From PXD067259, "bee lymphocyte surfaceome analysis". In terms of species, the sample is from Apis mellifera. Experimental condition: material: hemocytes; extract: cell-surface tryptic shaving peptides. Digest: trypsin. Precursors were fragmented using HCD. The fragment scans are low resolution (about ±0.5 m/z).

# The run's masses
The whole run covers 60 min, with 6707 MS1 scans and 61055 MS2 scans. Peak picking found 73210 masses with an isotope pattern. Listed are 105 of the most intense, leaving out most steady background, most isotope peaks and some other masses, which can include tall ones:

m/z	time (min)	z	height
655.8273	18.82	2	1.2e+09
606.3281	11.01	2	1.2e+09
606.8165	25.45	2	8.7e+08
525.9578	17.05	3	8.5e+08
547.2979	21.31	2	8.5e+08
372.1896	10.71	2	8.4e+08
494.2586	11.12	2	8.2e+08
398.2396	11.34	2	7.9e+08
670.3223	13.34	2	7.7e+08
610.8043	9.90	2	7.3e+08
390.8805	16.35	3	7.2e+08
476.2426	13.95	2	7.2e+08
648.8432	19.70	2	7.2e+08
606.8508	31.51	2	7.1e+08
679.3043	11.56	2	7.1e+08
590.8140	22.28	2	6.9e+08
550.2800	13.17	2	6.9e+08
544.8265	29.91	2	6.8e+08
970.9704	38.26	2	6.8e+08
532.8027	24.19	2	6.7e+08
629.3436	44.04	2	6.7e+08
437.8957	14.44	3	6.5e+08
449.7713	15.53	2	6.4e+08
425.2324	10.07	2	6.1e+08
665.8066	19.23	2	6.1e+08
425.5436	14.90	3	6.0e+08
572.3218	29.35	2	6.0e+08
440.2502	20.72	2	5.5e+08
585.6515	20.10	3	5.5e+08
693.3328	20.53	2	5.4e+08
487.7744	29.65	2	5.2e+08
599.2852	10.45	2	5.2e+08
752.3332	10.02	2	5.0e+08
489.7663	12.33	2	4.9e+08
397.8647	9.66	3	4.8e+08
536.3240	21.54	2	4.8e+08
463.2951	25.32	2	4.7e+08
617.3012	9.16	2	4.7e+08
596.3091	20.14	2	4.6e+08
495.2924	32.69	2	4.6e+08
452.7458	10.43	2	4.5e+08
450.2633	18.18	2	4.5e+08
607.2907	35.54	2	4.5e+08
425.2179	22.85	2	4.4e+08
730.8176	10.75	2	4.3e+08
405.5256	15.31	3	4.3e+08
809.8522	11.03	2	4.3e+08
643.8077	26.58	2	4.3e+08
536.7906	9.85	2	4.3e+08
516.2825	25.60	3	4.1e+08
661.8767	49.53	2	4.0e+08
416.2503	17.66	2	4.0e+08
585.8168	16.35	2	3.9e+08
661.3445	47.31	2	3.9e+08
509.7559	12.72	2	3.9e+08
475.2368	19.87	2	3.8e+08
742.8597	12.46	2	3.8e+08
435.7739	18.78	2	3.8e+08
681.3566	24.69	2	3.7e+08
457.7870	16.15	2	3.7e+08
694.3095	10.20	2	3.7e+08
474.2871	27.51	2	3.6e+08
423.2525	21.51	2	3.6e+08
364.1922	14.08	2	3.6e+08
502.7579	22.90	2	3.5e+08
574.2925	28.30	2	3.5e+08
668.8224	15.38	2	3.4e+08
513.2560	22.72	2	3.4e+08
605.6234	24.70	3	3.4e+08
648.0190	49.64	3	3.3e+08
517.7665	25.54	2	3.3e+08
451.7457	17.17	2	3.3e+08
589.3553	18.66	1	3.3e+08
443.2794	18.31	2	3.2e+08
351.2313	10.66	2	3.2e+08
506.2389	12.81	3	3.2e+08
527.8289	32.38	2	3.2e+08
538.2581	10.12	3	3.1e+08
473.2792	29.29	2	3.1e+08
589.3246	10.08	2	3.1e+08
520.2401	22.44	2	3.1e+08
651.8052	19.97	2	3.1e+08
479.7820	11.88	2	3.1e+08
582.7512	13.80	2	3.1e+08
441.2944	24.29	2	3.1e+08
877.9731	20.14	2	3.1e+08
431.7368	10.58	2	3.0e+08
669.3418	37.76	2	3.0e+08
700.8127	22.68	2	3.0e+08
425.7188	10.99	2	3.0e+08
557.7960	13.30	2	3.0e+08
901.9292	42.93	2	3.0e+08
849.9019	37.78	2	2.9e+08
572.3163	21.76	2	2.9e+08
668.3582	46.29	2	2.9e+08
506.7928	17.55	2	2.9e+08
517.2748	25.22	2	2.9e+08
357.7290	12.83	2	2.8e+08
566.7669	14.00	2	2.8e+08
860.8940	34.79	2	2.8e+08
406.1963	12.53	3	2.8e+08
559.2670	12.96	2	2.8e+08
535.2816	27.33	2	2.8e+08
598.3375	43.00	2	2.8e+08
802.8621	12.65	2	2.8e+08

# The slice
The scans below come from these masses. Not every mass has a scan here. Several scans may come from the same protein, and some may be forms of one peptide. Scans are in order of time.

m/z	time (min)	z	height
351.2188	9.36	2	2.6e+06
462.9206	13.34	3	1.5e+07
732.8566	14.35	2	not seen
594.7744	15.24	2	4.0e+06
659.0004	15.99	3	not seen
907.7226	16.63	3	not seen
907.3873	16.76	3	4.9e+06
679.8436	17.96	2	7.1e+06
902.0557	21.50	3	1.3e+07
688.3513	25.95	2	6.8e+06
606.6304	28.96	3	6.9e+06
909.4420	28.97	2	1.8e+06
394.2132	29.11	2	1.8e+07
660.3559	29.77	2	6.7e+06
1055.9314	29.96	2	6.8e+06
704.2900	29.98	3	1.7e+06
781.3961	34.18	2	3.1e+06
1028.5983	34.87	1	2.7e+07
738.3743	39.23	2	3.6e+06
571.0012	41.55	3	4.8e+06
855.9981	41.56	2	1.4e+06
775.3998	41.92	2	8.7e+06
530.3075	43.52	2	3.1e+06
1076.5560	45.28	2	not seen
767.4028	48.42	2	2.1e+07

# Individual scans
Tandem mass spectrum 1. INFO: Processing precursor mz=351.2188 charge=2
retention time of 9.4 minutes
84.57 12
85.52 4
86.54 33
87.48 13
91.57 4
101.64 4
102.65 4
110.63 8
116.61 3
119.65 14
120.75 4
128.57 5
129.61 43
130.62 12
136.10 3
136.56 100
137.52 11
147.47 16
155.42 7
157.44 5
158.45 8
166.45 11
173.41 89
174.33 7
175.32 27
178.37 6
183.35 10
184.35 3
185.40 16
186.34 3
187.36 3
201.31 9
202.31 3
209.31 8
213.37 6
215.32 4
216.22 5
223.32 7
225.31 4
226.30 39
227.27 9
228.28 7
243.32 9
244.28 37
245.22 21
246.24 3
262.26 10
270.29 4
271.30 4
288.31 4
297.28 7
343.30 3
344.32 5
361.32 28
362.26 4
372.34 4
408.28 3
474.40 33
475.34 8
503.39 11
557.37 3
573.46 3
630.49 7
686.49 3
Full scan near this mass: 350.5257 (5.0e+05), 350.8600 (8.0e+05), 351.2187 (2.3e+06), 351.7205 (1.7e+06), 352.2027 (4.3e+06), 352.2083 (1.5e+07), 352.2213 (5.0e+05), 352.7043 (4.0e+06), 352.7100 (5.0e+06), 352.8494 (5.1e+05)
Labelled peaks:
* 175.32 = y1
* 262.26 = y2
* 361.32 = y3
* 474.40 = y4
* 573.46 = y5
* 630.49 = y6
* 344.32 = y3-17
* 362.26 = y3+i
* 475.34 = y4+i
Assignment: AGVIVSR (confidence 0.90)
From: Succinate--CoA ligase [ADP/GDP-forming] subunit alpha, mitochondrial (LOC551403, A0A7M7R8B3)

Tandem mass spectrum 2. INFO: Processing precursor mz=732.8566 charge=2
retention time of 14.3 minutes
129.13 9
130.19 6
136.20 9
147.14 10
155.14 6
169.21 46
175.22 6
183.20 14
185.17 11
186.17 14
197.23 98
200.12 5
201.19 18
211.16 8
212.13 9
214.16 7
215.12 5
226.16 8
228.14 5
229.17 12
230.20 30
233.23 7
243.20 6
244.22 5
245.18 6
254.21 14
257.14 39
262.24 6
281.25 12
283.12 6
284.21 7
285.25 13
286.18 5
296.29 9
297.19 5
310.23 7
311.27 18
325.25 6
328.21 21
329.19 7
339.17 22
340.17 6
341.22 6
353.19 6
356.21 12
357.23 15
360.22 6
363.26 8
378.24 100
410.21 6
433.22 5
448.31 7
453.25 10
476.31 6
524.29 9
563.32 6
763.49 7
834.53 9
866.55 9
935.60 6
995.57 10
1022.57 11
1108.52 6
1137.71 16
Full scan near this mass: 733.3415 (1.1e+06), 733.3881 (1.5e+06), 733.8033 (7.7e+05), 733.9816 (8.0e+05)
Labelled peaks:
* 147.14 = y1
* 363.26 = y3
* 476.31 = y4
* 563.32 = y5
* 866.55 = y8
* 995.57 = y9
* 1108.52 = y10
* 229.17 = b2
* 357.23 = b3
* 129.13 = y1-18
* 211.16 = b2-18
* 339.17 = b3-18
* 453.25 = b4-17
* 201.19 = a2
Assignment: EVQIESESSISEK (confidence 0.99)
From: Mitochondrial ornithine transporter 1 (LOC552595, A0A7M7GZ00)

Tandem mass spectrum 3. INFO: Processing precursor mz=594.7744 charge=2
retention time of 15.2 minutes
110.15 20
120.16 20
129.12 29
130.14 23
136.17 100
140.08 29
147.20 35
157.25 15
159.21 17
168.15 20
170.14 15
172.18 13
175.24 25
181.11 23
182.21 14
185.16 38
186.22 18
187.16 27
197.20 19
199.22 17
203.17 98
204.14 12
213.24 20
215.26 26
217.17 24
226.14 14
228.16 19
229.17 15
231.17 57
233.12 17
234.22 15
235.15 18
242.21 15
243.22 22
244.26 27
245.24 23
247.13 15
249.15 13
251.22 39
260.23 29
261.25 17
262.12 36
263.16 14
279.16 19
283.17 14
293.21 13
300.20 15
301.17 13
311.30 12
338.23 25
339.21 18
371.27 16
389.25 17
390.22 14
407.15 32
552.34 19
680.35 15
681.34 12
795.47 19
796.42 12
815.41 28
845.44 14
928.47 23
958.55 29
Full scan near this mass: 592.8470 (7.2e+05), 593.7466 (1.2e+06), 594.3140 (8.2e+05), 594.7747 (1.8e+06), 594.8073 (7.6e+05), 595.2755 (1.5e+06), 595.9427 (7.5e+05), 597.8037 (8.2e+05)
Labelled peaks:
* 147.20 = y1
* 260.23 = y2
* 389.25 = y3
* 552.34 = y4
* 680.35 = y5
* 795.47 = y6
* 958.55 = y7
* 231.17 = b2
* 129.12 = y1-18
* 242.21 = y2-18
* 243.22 = y2-17
* 371.27 = y3-18
* 213.24 = b2-18
* 203.17 = a2
* 136.17 = Imm-Y
* 796.42 = y6+i
Assignment: TEYDQYELK (confidence 0.99)
From: Ribosomal L1 domain-containing protein 1 (551532, A0A7M7R9G8)

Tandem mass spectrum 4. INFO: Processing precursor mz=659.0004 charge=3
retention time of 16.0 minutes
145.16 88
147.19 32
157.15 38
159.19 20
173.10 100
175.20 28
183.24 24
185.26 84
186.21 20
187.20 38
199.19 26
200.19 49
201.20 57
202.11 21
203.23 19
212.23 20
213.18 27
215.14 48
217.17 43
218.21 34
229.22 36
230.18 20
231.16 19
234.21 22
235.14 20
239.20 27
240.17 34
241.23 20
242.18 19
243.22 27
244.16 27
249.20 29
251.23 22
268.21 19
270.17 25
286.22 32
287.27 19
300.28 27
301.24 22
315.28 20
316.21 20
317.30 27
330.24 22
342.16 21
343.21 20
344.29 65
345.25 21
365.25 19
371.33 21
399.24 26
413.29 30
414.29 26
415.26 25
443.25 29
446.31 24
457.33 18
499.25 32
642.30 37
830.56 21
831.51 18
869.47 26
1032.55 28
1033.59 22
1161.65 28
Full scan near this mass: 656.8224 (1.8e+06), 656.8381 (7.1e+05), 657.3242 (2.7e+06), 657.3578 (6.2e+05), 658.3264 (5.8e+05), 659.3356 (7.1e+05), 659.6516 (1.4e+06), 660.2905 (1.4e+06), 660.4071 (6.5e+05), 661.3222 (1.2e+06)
Labelled peaks: no ion series assigned
Assignment: unidentified

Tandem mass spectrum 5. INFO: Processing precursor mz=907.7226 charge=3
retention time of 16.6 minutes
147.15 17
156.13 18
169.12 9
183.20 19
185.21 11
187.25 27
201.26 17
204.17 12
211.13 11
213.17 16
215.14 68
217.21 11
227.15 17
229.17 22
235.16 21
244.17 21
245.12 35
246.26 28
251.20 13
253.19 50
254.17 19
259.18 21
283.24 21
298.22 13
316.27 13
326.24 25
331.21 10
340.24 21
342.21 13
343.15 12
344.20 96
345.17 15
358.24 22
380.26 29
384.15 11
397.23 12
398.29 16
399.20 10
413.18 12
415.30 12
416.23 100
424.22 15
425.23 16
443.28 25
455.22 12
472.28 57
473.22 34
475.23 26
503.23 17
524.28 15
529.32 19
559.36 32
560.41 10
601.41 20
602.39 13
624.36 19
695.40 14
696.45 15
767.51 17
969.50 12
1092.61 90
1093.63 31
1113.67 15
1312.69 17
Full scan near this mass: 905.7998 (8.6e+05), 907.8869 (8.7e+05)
Labelled peaks:
* 147.15 = y1
* 246.26 = y2
* 472.28 = y4
* 559.36 = y5
* 696.45 = y6
* 767.51 = y7
* 969.50 = y9
* 1113.67 = y11
* 215.14 = b2
* 344.20 = b3
* 443.28 = b4
* 229.17 = y2-17
* 358.24 = y3-17
* 326.24 = b3-18
* 425.23 = b4-18
* 187.25 = a2
* 316.27 = a3
* 415.30 = a4
* 560.41 = y5+i
Assignment: VDEVEEVDQSADSGM(ox)GSSDAHSPEVK isolated at M+1 (confidence 0.90)
From: Mitochondrial import receptor subunit TOM22 homolog (409500, A0A7M7R654)

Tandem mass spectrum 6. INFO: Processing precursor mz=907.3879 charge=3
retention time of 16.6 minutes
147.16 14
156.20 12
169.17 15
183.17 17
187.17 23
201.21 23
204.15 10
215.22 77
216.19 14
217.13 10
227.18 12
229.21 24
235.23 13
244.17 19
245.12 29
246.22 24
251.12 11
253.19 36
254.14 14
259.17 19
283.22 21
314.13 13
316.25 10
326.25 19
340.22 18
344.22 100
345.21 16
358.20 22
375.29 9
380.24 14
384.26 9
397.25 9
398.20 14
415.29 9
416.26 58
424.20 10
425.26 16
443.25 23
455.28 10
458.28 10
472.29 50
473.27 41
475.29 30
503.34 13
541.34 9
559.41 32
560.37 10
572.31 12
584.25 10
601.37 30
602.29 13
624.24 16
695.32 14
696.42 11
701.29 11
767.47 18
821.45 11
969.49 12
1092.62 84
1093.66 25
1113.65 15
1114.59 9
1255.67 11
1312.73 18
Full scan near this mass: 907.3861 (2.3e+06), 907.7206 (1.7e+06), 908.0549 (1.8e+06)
Labelled peaks:
* 147.16 = y1
* 246.22 = y2
* 375.29 = y3
* 472.29 = y4
* 559.41 = y5
* 696.42 = y6
* 767.47 = y7
* 384.26 = y7^2
* 969.49 = y9
* 1113.65 = y11
* 215.22 = b2
* 344.22 = b3
* 443.25 = b4
* 572.31 = b5
* 701.29 = b6
* 229.21 = y2-17
* 455.28 = y4-17
* 541.34 = y5-18
* 326.25 = b3-18
* 425.26 = b4-18
* 187.17 = a2
* 316.25 = a3
* 415.29 = a4
* 560.37 = y5+i
* 1114.59 = y11+i
Assignment: VDEVEEVDQSADSGM(ox)GSSDAHSPEVK (confidence 0.99)
From: Mitochondrial import receptor subunit TOM22 homolog (409500, A0A7M7R654)

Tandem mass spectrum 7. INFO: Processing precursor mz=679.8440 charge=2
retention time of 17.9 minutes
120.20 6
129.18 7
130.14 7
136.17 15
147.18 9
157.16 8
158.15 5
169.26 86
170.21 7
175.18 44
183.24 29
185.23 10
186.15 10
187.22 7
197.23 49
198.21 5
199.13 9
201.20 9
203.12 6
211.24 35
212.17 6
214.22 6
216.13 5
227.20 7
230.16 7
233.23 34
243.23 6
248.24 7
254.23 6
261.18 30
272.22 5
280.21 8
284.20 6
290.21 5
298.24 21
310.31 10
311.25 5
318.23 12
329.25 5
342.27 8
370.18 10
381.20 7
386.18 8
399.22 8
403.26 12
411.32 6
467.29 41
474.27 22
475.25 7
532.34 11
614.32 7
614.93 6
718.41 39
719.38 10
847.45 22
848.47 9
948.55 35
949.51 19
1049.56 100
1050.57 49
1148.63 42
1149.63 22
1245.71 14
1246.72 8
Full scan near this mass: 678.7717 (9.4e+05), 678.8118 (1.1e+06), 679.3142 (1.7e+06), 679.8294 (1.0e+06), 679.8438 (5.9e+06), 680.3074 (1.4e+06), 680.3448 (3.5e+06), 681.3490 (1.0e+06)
Labelled peaks:
* 175.18 = y1
* 290.21 = y2
* 403.26 = y3
* 532.34 = y4
* 718.41 = y6
* 847.45 = y7
* 948.55 = y8
* 1049.56 = y9
* 1148.63 = y10
* 1245.71 = y11
* 211.24 = b2
* 310.31 = b3
* 411.32 = b4
* 157.16 = y1-18
* 272.22 = y2-18
* 386.18 = y3-17
* 614.32 = y11-18^2
* 183.24 = a2
* 719.38 = y6+i
* 848.47 = y7+i
* 949.51 = y8+i
* 1050.57 = y9+i
* 1149.63 = y10+i
* 1246.72 = y11+i
Assignment: IPVTTEGEELDR (confidence 0.99)
From: Synapse-associated protein 1 isoform X1 (726924, A0A7M7GTR1)

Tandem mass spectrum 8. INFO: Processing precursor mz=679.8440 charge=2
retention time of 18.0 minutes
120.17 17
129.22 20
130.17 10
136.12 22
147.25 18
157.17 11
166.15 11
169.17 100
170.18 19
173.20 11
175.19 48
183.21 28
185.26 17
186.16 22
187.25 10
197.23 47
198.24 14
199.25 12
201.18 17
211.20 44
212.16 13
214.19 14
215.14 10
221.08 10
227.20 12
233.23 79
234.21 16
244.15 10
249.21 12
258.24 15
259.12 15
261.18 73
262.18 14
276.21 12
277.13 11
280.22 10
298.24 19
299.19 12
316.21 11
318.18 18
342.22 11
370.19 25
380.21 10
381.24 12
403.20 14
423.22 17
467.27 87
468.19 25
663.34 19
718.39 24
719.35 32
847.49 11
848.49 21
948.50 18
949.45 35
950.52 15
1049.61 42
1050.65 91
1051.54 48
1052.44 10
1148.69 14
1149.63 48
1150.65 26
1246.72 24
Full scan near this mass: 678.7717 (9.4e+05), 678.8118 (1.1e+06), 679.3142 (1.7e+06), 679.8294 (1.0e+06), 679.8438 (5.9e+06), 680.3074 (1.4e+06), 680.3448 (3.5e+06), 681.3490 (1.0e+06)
Same precursor as scan 7 and at about the same time. Shared peaks include that scan's b2, y1, y3, y6, y7, y8, y9 and y10.
Labelled peaks:
* 175.19 = y1
* 403.20 = y3
* 718.39 = y6
* 847.49 = y7
* 948.50 = y8
* 1049.61 = y9
* 1148.69 = y10
* 211.20 = b2
* 157.17 = y1-18
* 183.21 = a2
Assignment: IPVTTEGEELDR (confidence 0.90)
From: Synapse-associated protein 1 isoform X1 (726924, A0A7M7GTR1)

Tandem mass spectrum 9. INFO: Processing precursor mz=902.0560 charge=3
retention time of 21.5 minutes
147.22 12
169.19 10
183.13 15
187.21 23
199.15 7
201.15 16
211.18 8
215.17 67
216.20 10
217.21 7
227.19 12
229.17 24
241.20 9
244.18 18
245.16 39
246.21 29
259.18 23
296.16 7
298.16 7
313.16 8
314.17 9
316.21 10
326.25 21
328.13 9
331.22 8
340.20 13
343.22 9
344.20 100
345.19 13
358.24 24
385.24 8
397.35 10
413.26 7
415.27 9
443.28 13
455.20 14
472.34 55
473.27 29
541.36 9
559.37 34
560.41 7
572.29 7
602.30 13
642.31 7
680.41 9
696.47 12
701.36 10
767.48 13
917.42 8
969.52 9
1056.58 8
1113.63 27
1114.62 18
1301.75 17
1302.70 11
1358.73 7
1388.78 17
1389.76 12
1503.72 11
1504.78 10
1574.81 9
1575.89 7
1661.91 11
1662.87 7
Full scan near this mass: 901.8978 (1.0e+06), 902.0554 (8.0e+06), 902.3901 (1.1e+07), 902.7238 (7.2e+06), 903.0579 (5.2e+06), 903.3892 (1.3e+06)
Compared with scan 6, the neutral mass is about 16.00 Da lighter. The peaks in common include that scan's y1, y2, y4, y5, y6, y7, y9 and y11.
Labelled peaks:
* 147.22 = y1
* 246.21 = y2
* 472.34 = y4
* 559.37 = y5
* 696.47 = y6
* 767.48 = y7
* 969.52 = y9
* 1056.58 = y10
* 1113.63 = y11
* 1301.75 = y13
* 1388.78 = y14
* 1503.72 = y15
* 1574.81 = y16
* 1661.91 = y17
* 215.17 = b2
* 344.20 = b3
* 443.28 = b4
* 572.29 = b5
* 701.36 = b6
* 229.17 = y2-17
* 358.24 = y3-17
* 541.36 = y5-18
* 642.31 = y13-18^2
* 326.25 = b3-18
* 187.21 = a2
* 316.21 = a3
* 415.27 = a4
* 560.41 = y5+i
* 1114.62 = y11+i
* 1302.70 = y13+i
* 1389.76 = y14+i
* 1504.78 = y15+i
* 1575.89 = y16+i
* 1662.87 = y17+i
Assignment: VDEVEEVDQSADSGMGSSDAHSPEVK (confidence 0.99)
From: Mitochondrial import receptor subunit TOM22 homolog (409500, A0A7M7R654)

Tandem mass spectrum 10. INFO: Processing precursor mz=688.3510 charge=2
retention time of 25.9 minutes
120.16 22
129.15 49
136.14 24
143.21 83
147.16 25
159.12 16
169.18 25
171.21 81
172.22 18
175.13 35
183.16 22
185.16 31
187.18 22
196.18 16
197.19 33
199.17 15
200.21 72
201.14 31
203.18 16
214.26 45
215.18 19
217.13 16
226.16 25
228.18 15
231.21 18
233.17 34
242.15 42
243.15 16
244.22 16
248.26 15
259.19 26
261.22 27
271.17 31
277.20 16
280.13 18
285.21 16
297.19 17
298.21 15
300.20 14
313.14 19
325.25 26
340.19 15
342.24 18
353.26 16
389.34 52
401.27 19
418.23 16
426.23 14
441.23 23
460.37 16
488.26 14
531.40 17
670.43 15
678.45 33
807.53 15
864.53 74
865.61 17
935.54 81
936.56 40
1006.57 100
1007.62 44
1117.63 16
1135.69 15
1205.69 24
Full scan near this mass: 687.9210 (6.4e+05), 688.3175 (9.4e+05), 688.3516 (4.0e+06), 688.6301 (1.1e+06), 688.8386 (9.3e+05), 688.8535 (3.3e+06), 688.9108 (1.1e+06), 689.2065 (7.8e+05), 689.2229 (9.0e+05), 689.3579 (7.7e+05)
Labelled peaks:
* 175.13 = y1
* 418.23 = y3
* 531.40 = y4
* 678.45 = y5
* 807.53 = y6
* 864.53 = y7
* 935.54 = y8
* 1006.57 = y9
* 1205.69 = y11
* 171.21 = b2
* 242.15 = b3
* 441.23 = b5
* 401.27 = y3-17
* 1117.63 = y10-17
* 353.26 = b4-17
* 143.21 = a2
* 214.26 = a3
* 342.24 = a4
* 670.43 = a8
* 120.16 = Imm-F
* 865.61 = y7+i
* 936.56 = y8+i
* 1007.62 = y9+i
Assignment: AVAQAAGEFLNER (confidence 0.99)
From: Cohesin subunit SA-2 isoform X1 (LOC727407, A0A7M7MRI7)

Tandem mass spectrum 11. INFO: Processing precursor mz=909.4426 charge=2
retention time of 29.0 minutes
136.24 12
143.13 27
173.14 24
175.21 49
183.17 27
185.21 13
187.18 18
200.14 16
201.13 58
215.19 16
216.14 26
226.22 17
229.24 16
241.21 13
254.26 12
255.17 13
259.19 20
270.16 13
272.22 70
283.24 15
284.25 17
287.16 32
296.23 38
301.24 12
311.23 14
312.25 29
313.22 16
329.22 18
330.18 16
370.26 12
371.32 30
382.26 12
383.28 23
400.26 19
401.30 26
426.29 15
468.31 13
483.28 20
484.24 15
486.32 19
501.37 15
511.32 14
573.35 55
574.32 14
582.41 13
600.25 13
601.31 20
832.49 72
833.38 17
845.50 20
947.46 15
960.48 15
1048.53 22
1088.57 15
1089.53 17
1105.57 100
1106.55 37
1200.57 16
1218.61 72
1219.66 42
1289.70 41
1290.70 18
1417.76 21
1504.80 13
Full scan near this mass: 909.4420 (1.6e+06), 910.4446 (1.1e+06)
Labelled peaks:
* 175.21 = y1
* 312.25 = y2
* 426.29 = y3
* 573.35 = y4
* 832.49 = y7
* 947.46 = y8
* 1048.53 = y9
* 1105.57 = y10
* 1218.61 = y11
* 1289.70 = y12
* 1417.76 = y13
* 1504.80 = y14
* 201.13 = b2
* 401.30 = b4
* 183.17 = b2-18
* 296.23 = b3-18
* 383.28 = b4-18
* 511.32 = b5-18
* 582.41 = b6-18
* 173.14 = a2
* 501.37 = a5
* 574.32 = y4+i
* 833.38 = y7+i
* 1106.55 = y10+i
* 1219.66 = y11+i
* 1290.70 = y12+i
Assignment: VTLSQALGTDGSDFNHR (confidence 0.99)
From: Protein jagunal (552705, A0A7M7R923)

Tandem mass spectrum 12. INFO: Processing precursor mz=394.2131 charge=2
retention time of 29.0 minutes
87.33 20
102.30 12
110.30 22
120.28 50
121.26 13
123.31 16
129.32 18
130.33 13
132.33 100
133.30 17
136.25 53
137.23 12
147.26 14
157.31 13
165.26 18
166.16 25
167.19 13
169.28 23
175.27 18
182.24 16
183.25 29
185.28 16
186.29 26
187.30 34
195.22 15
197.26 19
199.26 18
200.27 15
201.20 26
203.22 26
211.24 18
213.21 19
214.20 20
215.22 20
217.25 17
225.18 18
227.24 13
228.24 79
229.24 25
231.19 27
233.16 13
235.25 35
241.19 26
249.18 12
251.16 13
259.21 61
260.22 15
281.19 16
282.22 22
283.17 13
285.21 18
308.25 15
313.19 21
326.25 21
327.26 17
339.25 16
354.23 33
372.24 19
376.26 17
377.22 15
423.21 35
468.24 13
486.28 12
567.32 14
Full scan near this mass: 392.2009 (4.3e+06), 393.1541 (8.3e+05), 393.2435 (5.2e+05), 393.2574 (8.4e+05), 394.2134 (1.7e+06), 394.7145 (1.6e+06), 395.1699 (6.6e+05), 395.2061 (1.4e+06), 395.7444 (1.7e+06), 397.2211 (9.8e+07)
Labelled peaks: no ion series assigned
Assignment: no reliable match

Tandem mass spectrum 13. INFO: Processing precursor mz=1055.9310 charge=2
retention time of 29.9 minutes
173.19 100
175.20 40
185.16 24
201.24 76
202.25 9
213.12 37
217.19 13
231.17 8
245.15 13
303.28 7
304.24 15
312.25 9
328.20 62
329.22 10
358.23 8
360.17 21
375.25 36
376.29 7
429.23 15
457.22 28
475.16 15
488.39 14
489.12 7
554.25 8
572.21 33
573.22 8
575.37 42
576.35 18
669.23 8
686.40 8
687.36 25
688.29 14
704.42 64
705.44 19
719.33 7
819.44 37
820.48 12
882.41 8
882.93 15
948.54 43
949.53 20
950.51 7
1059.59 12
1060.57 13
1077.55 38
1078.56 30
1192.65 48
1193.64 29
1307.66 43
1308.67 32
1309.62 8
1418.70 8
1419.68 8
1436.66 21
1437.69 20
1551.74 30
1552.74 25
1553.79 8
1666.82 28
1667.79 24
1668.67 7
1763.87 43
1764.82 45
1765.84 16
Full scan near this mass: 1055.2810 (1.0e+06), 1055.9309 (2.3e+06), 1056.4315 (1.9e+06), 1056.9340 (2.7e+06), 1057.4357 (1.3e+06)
Labelled peaks:
* 175.20 = y1
* 304.24 = y2
* 375.25 = y3
* 488.39 = y4
* 575.37 = y5
* 704.42 = y6
* 819.44 = y7
* 948.54 = y8
* 1077.55 = y9
* 1192.65 = y10
* 1307.66 = y11
* 1436.66 = y12
* 1551.74 = y13
* 1666.82 = y14
* 1763.87 = y15
* 882.41 = y15^2
* 201.24 = b2
* 358.23 = y3-17
* 686.40 = y6-18
* 687.36 = y6-17
* 1059.59 = y9-18
* 1060.57 = y9-17
* 1418.70 = y12-18
* 173.19 = a2
* 376.29 = y3+i
* 576.35 = y5+i
* 688.29 = y6-17+i
* 705.44 = y6+i
* 820.48 = y7+i
* 949.53 = y8+i
* 1078.56 = y9+i
* 1193.64 = y10+i
* 1308.67 = y11+i
* 1437.69 = y12+i
* 1552.74 = y13+i
* 1667.79 = y14+i
* 1764.82 = y15+i
Assignment: SLFPDDEDDEEDESLAER (confidence 0.99)
From: Mitochondrial import receptor subunit TOM22 homolog (409500, A0A7M7R654)

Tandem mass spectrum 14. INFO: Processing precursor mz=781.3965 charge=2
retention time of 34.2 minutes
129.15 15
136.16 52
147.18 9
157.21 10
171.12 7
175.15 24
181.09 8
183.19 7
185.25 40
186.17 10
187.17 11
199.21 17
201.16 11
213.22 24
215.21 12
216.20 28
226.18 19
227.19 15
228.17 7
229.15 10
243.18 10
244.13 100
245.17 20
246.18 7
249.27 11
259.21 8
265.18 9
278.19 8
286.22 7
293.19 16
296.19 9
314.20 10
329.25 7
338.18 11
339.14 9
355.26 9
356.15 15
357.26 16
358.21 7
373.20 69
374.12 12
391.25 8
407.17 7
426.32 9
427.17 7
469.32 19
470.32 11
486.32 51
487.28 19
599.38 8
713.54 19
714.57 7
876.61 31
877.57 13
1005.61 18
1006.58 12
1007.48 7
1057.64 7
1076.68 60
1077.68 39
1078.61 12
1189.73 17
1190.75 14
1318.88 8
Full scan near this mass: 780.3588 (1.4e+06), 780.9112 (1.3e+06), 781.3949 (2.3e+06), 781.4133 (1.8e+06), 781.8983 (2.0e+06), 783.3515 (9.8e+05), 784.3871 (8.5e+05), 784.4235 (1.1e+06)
Labelled peaks:
* 175.15 = y1
* 599.38 = y5
* 713.54 = y6
* 357.26 = y6^2
* 876.61 = y7
* 1005.61 = y8
* 1076.68 = y9
* 1189.73 = y10
* 1318.88 = y11
* 244.13 = b2
* 373.20 = b3
* 157.21 = y1-18
* 226.18 = b2-18
* 355.26 = b3-18
* 356.15 = b3-17
* 216.20 = a2
* 469.32 = b4-17 or y4-17
* 486.32 = y4 or b4
* 136.16 = Imm-Y
* 374.12 = b3+i
* 714.57 = y6+i
* 877.57 = y7+i
* 1006.58 = y8+i
* 1077.68 = y9+i
* 1190.75 = y10+i
Assignment: NEEIAEYNLPTIR (confidence 0.99)
From: Nucleolar complex protein 2 homolog isoform X1 (LOC413591, A0A7M7L2G9)

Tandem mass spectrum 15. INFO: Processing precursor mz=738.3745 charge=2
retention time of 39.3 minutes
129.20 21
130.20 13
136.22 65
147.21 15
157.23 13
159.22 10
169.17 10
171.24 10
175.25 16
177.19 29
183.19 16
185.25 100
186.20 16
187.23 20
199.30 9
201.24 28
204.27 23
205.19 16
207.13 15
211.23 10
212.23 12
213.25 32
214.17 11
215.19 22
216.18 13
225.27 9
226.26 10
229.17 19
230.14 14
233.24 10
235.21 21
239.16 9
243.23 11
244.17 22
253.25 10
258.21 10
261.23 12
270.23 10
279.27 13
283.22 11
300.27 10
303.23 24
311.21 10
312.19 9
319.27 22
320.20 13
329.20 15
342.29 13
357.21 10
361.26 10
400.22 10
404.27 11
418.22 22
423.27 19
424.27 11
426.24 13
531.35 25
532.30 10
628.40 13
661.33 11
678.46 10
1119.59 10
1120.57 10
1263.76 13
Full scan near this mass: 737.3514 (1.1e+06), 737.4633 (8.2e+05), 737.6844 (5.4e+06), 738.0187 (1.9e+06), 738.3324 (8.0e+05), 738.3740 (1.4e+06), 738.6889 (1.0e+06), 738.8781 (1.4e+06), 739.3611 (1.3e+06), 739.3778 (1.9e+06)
Labelled peaks:
* 147.21 = y1
* 204.27 = y2
* 319.27 = y3
* 418.22 = y4
* 531.35 = y5
* 678.46 = y6
* 1119.59 = y9
* 1263.76 = y11
* 213.25 = b2
* 270.23 = b3
* 357.21 = b4
* 129.20 = y1-18
* 187.23 = y2-17
* 185.25 = a2
* 329.20 = a4
* 136.22 = Imm-Y
* 532.30 = y5+i
Assignment: LVGSYDYFLVDGK (confidence 0.99)
From: Ribosomal L1 domain-containing protein 1 (551532, A0A7M7R9G8)

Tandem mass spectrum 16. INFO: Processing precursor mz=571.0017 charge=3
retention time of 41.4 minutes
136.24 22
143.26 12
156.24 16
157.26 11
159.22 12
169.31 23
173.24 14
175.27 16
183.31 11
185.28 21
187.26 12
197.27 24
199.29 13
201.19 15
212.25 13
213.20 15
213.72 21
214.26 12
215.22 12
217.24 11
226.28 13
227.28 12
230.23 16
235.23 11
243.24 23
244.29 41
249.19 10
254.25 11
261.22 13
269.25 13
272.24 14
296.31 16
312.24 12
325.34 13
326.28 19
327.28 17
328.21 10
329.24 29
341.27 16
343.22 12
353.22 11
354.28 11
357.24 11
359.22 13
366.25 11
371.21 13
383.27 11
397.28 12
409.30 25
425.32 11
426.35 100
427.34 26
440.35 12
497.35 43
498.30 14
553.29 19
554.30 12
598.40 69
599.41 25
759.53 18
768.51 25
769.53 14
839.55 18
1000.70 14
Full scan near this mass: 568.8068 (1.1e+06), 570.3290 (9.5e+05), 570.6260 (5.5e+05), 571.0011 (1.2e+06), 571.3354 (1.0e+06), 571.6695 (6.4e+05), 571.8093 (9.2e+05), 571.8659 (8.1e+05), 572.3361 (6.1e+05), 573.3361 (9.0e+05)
Labelled peaks:
* 175.27 = y1
* 329.24 = y3
* 497.35 = y5
* 249.19 = y5^2
* 598.40 = y6
* 768.51 = y8
* 839.55 = y9
* 230.23 = b2
* 759.53 = b7
* 1000.70 = b10
* 215.22 = y2-17
* 312.24 = y3-17
* 212.25 = b2-18
* 213.20 = b2-17
* 213.72 = b4^2 or y4^2
* 409.30 = b4-17 or y4-17
* 426.35 = y4 or b4
* 498.30 = y5+i
* 599.41 = y6+i
* 769.53 = y8+i
Assignment: TKPVVSFIAGITAPPGR (confidence 0.99)
From: Succinate--CoA ligase [ADP/GDP-forming] subunit alpha, mitochondrial (LOC551403, A0A7M7R8B3)

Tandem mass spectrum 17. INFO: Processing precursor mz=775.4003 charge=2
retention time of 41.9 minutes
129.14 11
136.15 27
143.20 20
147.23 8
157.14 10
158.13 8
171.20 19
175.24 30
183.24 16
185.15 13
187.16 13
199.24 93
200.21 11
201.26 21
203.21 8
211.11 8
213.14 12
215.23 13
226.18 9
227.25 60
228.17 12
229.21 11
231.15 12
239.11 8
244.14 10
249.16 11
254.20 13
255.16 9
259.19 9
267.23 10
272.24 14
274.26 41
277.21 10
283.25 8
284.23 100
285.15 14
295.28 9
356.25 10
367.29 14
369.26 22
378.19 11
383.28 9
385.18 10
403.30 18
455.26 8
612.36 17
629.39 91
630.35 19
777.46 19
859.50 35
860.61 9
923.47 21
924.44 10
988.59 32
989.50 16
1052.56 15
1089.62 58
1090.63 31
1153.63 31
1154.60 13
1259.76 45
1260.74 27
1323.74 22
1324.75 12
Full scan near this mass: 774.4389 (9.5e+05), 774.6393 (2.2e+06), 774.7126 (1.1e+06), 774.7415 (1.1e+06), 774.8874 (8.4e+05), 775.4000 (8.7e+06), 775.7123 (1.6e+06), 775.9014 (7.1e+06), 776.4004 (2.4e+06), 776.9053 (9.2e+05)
Labelled peaks:
* 175.24 = y1
* 274.26 = y2
* 403.30 = y3
* 629.39 = y5
* 923.47 = y7
* 1052.56 = y8
* 1153.63 = y9
* 1323.74 = y11
* 227.25 = b2
* 284.23 = b3
* 157.14 = y1-18
* 612.36 = y5-17
* 199.24 = a2
* 369.26 = a4
* 630.35 = y5+i
* 924.44 = y7+i
* 1154.60 = y9+i
* 1324.75 = y11+i
Assignment: LLGLTEM(ox)FPEEVR (confidence 0.99)
From: Mitochondrial import receptor subunit TOM22 homolog (409500, A0A7M7R654)

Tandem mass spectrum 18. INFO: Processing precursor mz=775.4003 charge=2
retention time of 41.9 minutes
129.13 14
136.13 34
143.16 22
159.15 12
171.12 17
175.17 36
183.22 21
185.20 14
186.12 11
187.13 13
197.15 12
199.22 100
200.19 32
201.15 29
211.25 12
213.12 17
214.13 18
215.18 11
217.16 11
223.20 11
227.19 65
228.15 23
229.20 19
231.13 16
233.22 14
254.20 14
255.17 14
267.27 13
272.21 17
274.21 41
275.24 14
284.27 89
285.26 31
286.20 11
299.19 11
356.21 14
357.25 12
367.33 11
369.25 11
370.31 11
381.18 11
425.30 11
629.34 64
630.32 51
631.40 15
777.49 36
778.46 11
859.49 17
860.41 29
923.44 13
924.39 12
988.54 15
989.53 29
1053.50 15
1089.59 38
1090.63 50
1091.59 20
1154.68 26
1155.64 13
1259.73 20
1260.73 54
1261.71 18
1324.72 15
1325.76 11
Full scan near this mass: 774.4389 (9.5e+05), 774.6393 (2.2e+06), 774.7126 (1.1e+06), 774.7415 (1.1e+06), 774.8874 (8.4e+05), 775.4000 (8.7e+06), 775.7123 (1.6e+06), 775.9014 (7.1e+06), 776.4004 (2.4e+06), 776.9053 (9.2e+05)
Same precursor as scan 17 and at about the same time. The peaks in common include scan 17's b2, b3, y1, y2, y5 and y7.
Labelled peaks:
* 175.17 = y1
* 274.21 = y2
* 629.34 = y5
* 923.44 = y7
* 227.19 = b2
* 284.27 = b3
* 199.22 = a2
* 369.25 = a4
Assignment: LLGLTEM(ox)FPEEVR (confidence 0.99)
From: Mitochondrial import receptor subunit TOM22 homolog (409500, A0A7M7R654)

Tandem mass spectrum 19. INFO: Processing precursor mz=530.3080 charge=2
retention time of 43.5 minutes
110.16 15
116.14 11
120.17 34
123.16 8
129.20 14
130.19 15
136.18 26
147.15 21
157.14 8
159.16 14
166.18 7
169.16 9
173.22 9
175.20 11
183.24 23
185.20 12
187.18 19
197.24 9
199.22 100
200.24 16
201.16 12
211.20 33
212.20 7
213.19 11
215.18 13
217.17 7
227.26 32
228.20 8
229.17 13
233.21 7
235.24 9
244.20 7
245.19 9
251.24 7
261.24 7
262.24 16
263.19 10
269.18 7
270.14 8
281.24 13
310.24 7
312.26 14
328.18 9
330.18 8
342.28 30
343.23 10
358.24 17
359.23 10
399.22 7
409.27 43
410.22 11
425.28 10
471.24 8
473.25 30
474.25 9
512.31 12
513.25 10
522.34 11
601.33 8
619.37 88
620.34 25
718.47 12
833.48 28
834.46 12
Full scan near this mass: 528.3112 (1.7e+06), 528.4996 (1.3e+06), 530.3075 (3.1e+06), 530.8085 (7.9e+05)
Labelled peaks:
* 147.15 = y1
* 262.24 = y2
* 409.27 = y3
* 522.34 = y4
* 619.37 = y5
* 310.24 = y5^2
* 718.47 = y6
* 833.48 = y7
* 227.26 = b2
* 342.28 = b3
* 129.20 = y1-18
* 130.19 = y1-17
* 244.20 = y2-18
* 245.19 = y2-17
* 601.33 = y5-18
* 199.22 = a2
* 120.17 = Imm-F
* 410.22 = y3+i
* 620.34 = y5+i
* 834.46 = y7+i
Assignment: LLDVPLFDK (confidence 0.99)
From: Fatty acyl-CoA reductase (FAR1, D9MWM7)

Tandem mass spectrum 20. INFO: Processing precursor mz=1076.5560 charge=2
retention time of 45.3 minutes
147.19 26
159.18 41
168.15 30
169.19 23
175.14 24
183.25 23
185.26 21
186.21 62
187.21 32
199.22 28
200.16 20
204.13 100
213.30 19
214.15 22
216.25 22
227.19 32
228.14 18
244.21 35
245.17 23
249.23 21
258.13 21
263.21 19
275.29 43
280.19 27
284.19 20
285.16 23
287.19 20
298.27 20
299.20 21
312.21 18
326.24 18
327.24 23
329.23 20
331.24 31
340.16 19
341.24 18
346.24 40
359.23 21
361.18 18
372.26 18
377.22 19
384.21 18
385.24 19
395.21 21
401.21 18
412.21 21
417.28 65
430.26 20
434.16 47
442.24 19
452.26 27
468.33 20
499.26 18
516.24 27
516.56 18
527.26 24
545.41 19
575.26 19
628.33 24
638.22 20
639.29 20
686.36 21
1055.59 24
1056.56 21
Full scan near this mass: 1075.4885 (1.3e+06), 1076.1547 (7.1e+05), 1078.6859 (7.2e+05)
Labelled peaks:
* 147.19 = y1
* 204.13 = y2
* 275.29 = y3
* 346.24 = y4
* 417.28 = y5
* 516.24 = y6
* 686.36 = y8
* 1055.59 = y12
* 227.19 = b2
* 326.24 = b3
* 186.21 = y2-18
* 258.13 = y3-17
* 329.23 = y4-17
* 395.21 = b4-18
* 452.26 = b5-18
* 199.22 = a2
* 298.27 = a3
* 385.24 = a4
* 442.24 = a5
* 628.33 = a6
* 159.18 = Imm-W
Assignment: EPVSGWVDNLNGPTGIVAAAGK (confidence 0.90)
From: Fatty acyl-CoA reductase (FAR1, D9MWM7)

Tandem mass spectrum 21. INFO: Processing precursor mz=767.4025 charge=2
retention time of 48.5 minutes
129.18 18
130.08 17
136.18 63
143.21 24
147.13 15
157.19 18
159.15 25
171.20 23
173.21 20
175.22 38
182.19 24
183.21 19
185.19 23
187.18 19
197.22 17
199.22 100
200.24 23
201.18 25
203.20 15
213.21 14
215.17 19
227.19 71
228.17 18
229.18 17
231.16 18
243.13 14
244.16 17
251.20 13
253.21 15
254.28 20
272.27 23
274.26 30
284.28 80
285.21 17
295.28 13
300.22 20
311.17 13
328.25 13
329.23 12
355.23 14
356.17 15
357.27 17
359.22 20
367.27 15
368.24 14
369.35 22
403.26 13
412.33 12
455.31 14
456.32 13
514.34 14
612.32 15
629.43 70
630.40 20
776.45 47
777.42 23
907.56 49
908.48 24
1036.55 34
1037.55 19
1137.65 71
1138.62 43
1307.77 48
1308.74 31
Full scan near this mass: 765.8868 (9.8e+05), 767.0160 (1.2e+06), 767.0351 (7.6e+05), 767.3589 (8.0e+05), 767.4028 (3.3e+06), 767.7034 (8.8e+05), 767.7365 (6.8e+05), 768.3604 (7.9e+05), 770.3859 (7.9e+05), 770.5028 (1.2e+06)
Against scan 17, this peptide measures about 16.00 Da lighter. Recurring here: that scan's b2, b3, y1, y2, y3 and y5. Shifted by that mass: scan 17's y7 to 907.56, y8 to 1036.55, y9 to 1137.65, y11 to 1307.77.
Labelled peaks:
* 175.22 = y1
* 274.26 = y2
* 403.26 = y3
* 629.43 = y5
* 776.45 = y6
* 907.56 = y7
* 1036.55 = y8
* 1137.65 = y9
* 1307.77 = y11
* 227.19 = b2
* 284.28 = b3
* 157.19 = y1-18
* 514.34 = y4-18
* 199.22 = a2
* 369.35 = a4
* 630.40 = y5+i
* 777.42 = y6+i
* 908.48 = y7+i
* 1037.55 = y8+i
* 1138.62 = y9+i
* 1308.74 = y11+i
Assignment: LLGLTEMFPEEVR (confidence 0.99)
From: Mitochondrial import receptor subunit TOM22 homolog (409500, A0A7M7R654)

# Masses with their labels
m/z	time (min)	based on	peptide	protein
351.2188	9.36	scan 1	AGVIVSR	Succinate--CoA ligase [ADP/GDP-forming] subunit alpha, mitochondrial (A0A7M7R8B3)
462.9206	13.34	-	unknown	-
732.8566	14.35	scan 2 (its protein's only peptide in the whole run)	EVQIESESSISEK	Mitochondrial ornithine transporter 1 (A0A7M7GZ00) (rests on one peptide)
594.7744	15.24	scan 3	TEYDQYELK	Ribosomal L1 domain-containing protein 1 (A0A7M7R9G8)
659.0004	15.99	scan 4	unknown	-
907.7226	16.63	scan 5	VDEVEEVDQSADSGM(ox)GSSDAHSPEVK isolated at M+1	Mitochondrial import receptor subunit TOM22 homolog (A0A7M7R654)
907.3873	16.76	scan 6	VDEVEEVDQSADSGM(ox)GSSDAHSPEVK	Mitochondrial import receptor subunit TOM22 homolog (A0A7M7R654)
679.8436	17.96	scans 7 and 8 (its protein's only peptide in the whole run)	IPVTTEGEELDR	Synapse-associated protein 1 isoform X1 (A0A7M7GTR1) (rests on one peptide)
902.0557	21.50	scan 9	VDEVEEVDQSADSGMGSSDAHSPEVK	Mitochondrial import receptor subunit TOM22 homolog (A0A7M7R654)
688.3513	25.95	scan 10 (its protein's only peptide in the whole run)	AVAQAAGEFLNER	Cohesin subunit SA-2 isoform X1 (A0A7M7MRI7) (rests on one peptide)
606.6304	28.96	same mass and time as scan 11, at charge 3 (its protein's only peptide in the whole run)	VTLSQALGTDGSDFNHR	Protein jagunal (A0A7M7R923) (rests on one peptide)
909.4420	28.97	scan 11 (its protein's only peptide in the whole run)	VTLSQALGTDGSDFNHR	Protein jagunal (A0A7M7R923) (rests on one peptide)
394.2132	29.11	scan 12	unknown	-
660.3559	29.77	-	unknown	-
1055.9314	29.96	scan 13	SLFPDDEDDEEDESLAER	Mitochondrial import receptor subunit TOM22 homolog (A0A7M7R654)
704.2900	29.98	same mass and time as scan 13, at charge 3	SLFPDDEDDEEDESLAER	Mitochondrial import receptor subunit TOM22 homolog (A0A7M7R654)
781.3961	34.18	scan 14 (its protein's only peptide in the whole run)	NEEIAEYNLPTIR	Nucleolar complex protein 2 homolog isoform X1 (A0A7M7L2G9) (rests on one peptide)
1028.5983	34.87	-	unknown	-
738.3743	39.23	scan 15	LVGSYDYFLVDGK	Ribosomal L1 domain-containing protein 1 (A0A7M7R9G8)
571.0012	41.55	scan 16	TKPVVSFIAGITAPPGR	Succinate--CoA ligase [ADP/GDP-forming] subunit alpha, mitochondrial (A0A7M7R8B3)
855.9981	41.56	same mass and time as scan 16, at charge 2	TKPVVSFIAGITAPPGR	Succinate--CoA ligase [ADP/GDP-forming] subunit alpha, mitochondrial (A0A7M7R8B3)
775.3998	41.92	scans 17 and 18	LLGLTEM(ox)FPEEVR	Mitochondrial import receptor subunit TOM22 homolog (A0A7M7R654)
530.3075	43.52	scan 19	LLDVPLFDK	FAR1
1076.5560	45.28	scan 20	EPVSGWVDNLNGPTGIVAAAGK	FAR1
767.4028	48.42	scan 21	LLGLTEMFPEEVR	Mitochondrial import receptor subunit TOM22 homolog (A0A7M7R654)

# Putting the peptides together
- Scans 1 and 16: 2 peptides of Succinate--CoA ligase [ADP/GDP-forming] subunit alpha, mitochondrial (LOC551403, A0A7M7R8B3). These scans cover residues 271-287 and 313-319 of its 340 residues.
- Scans 3 and 15: 2 peptides of Ribosomal L1 domain-containing protein 1 (551532, A0A7M7R9G8). These scans cover residues 135-143 and 146-158 of its 327 residues.
- Scans 5, 6, 9, 13, 17, 18 and 21: 3 peptides of Mitochondrial import receptor subunit TOM22 homolog (409500, A0A7M7R654). These scans cover residues 4-60 of its 143 residues.
- Scans 19 and 20: 2 peptides of Fatty acyl-CoA reductase (FAR1, D9MWM7). These scans cover residues 67-75 and 246-267 of its 516 residues.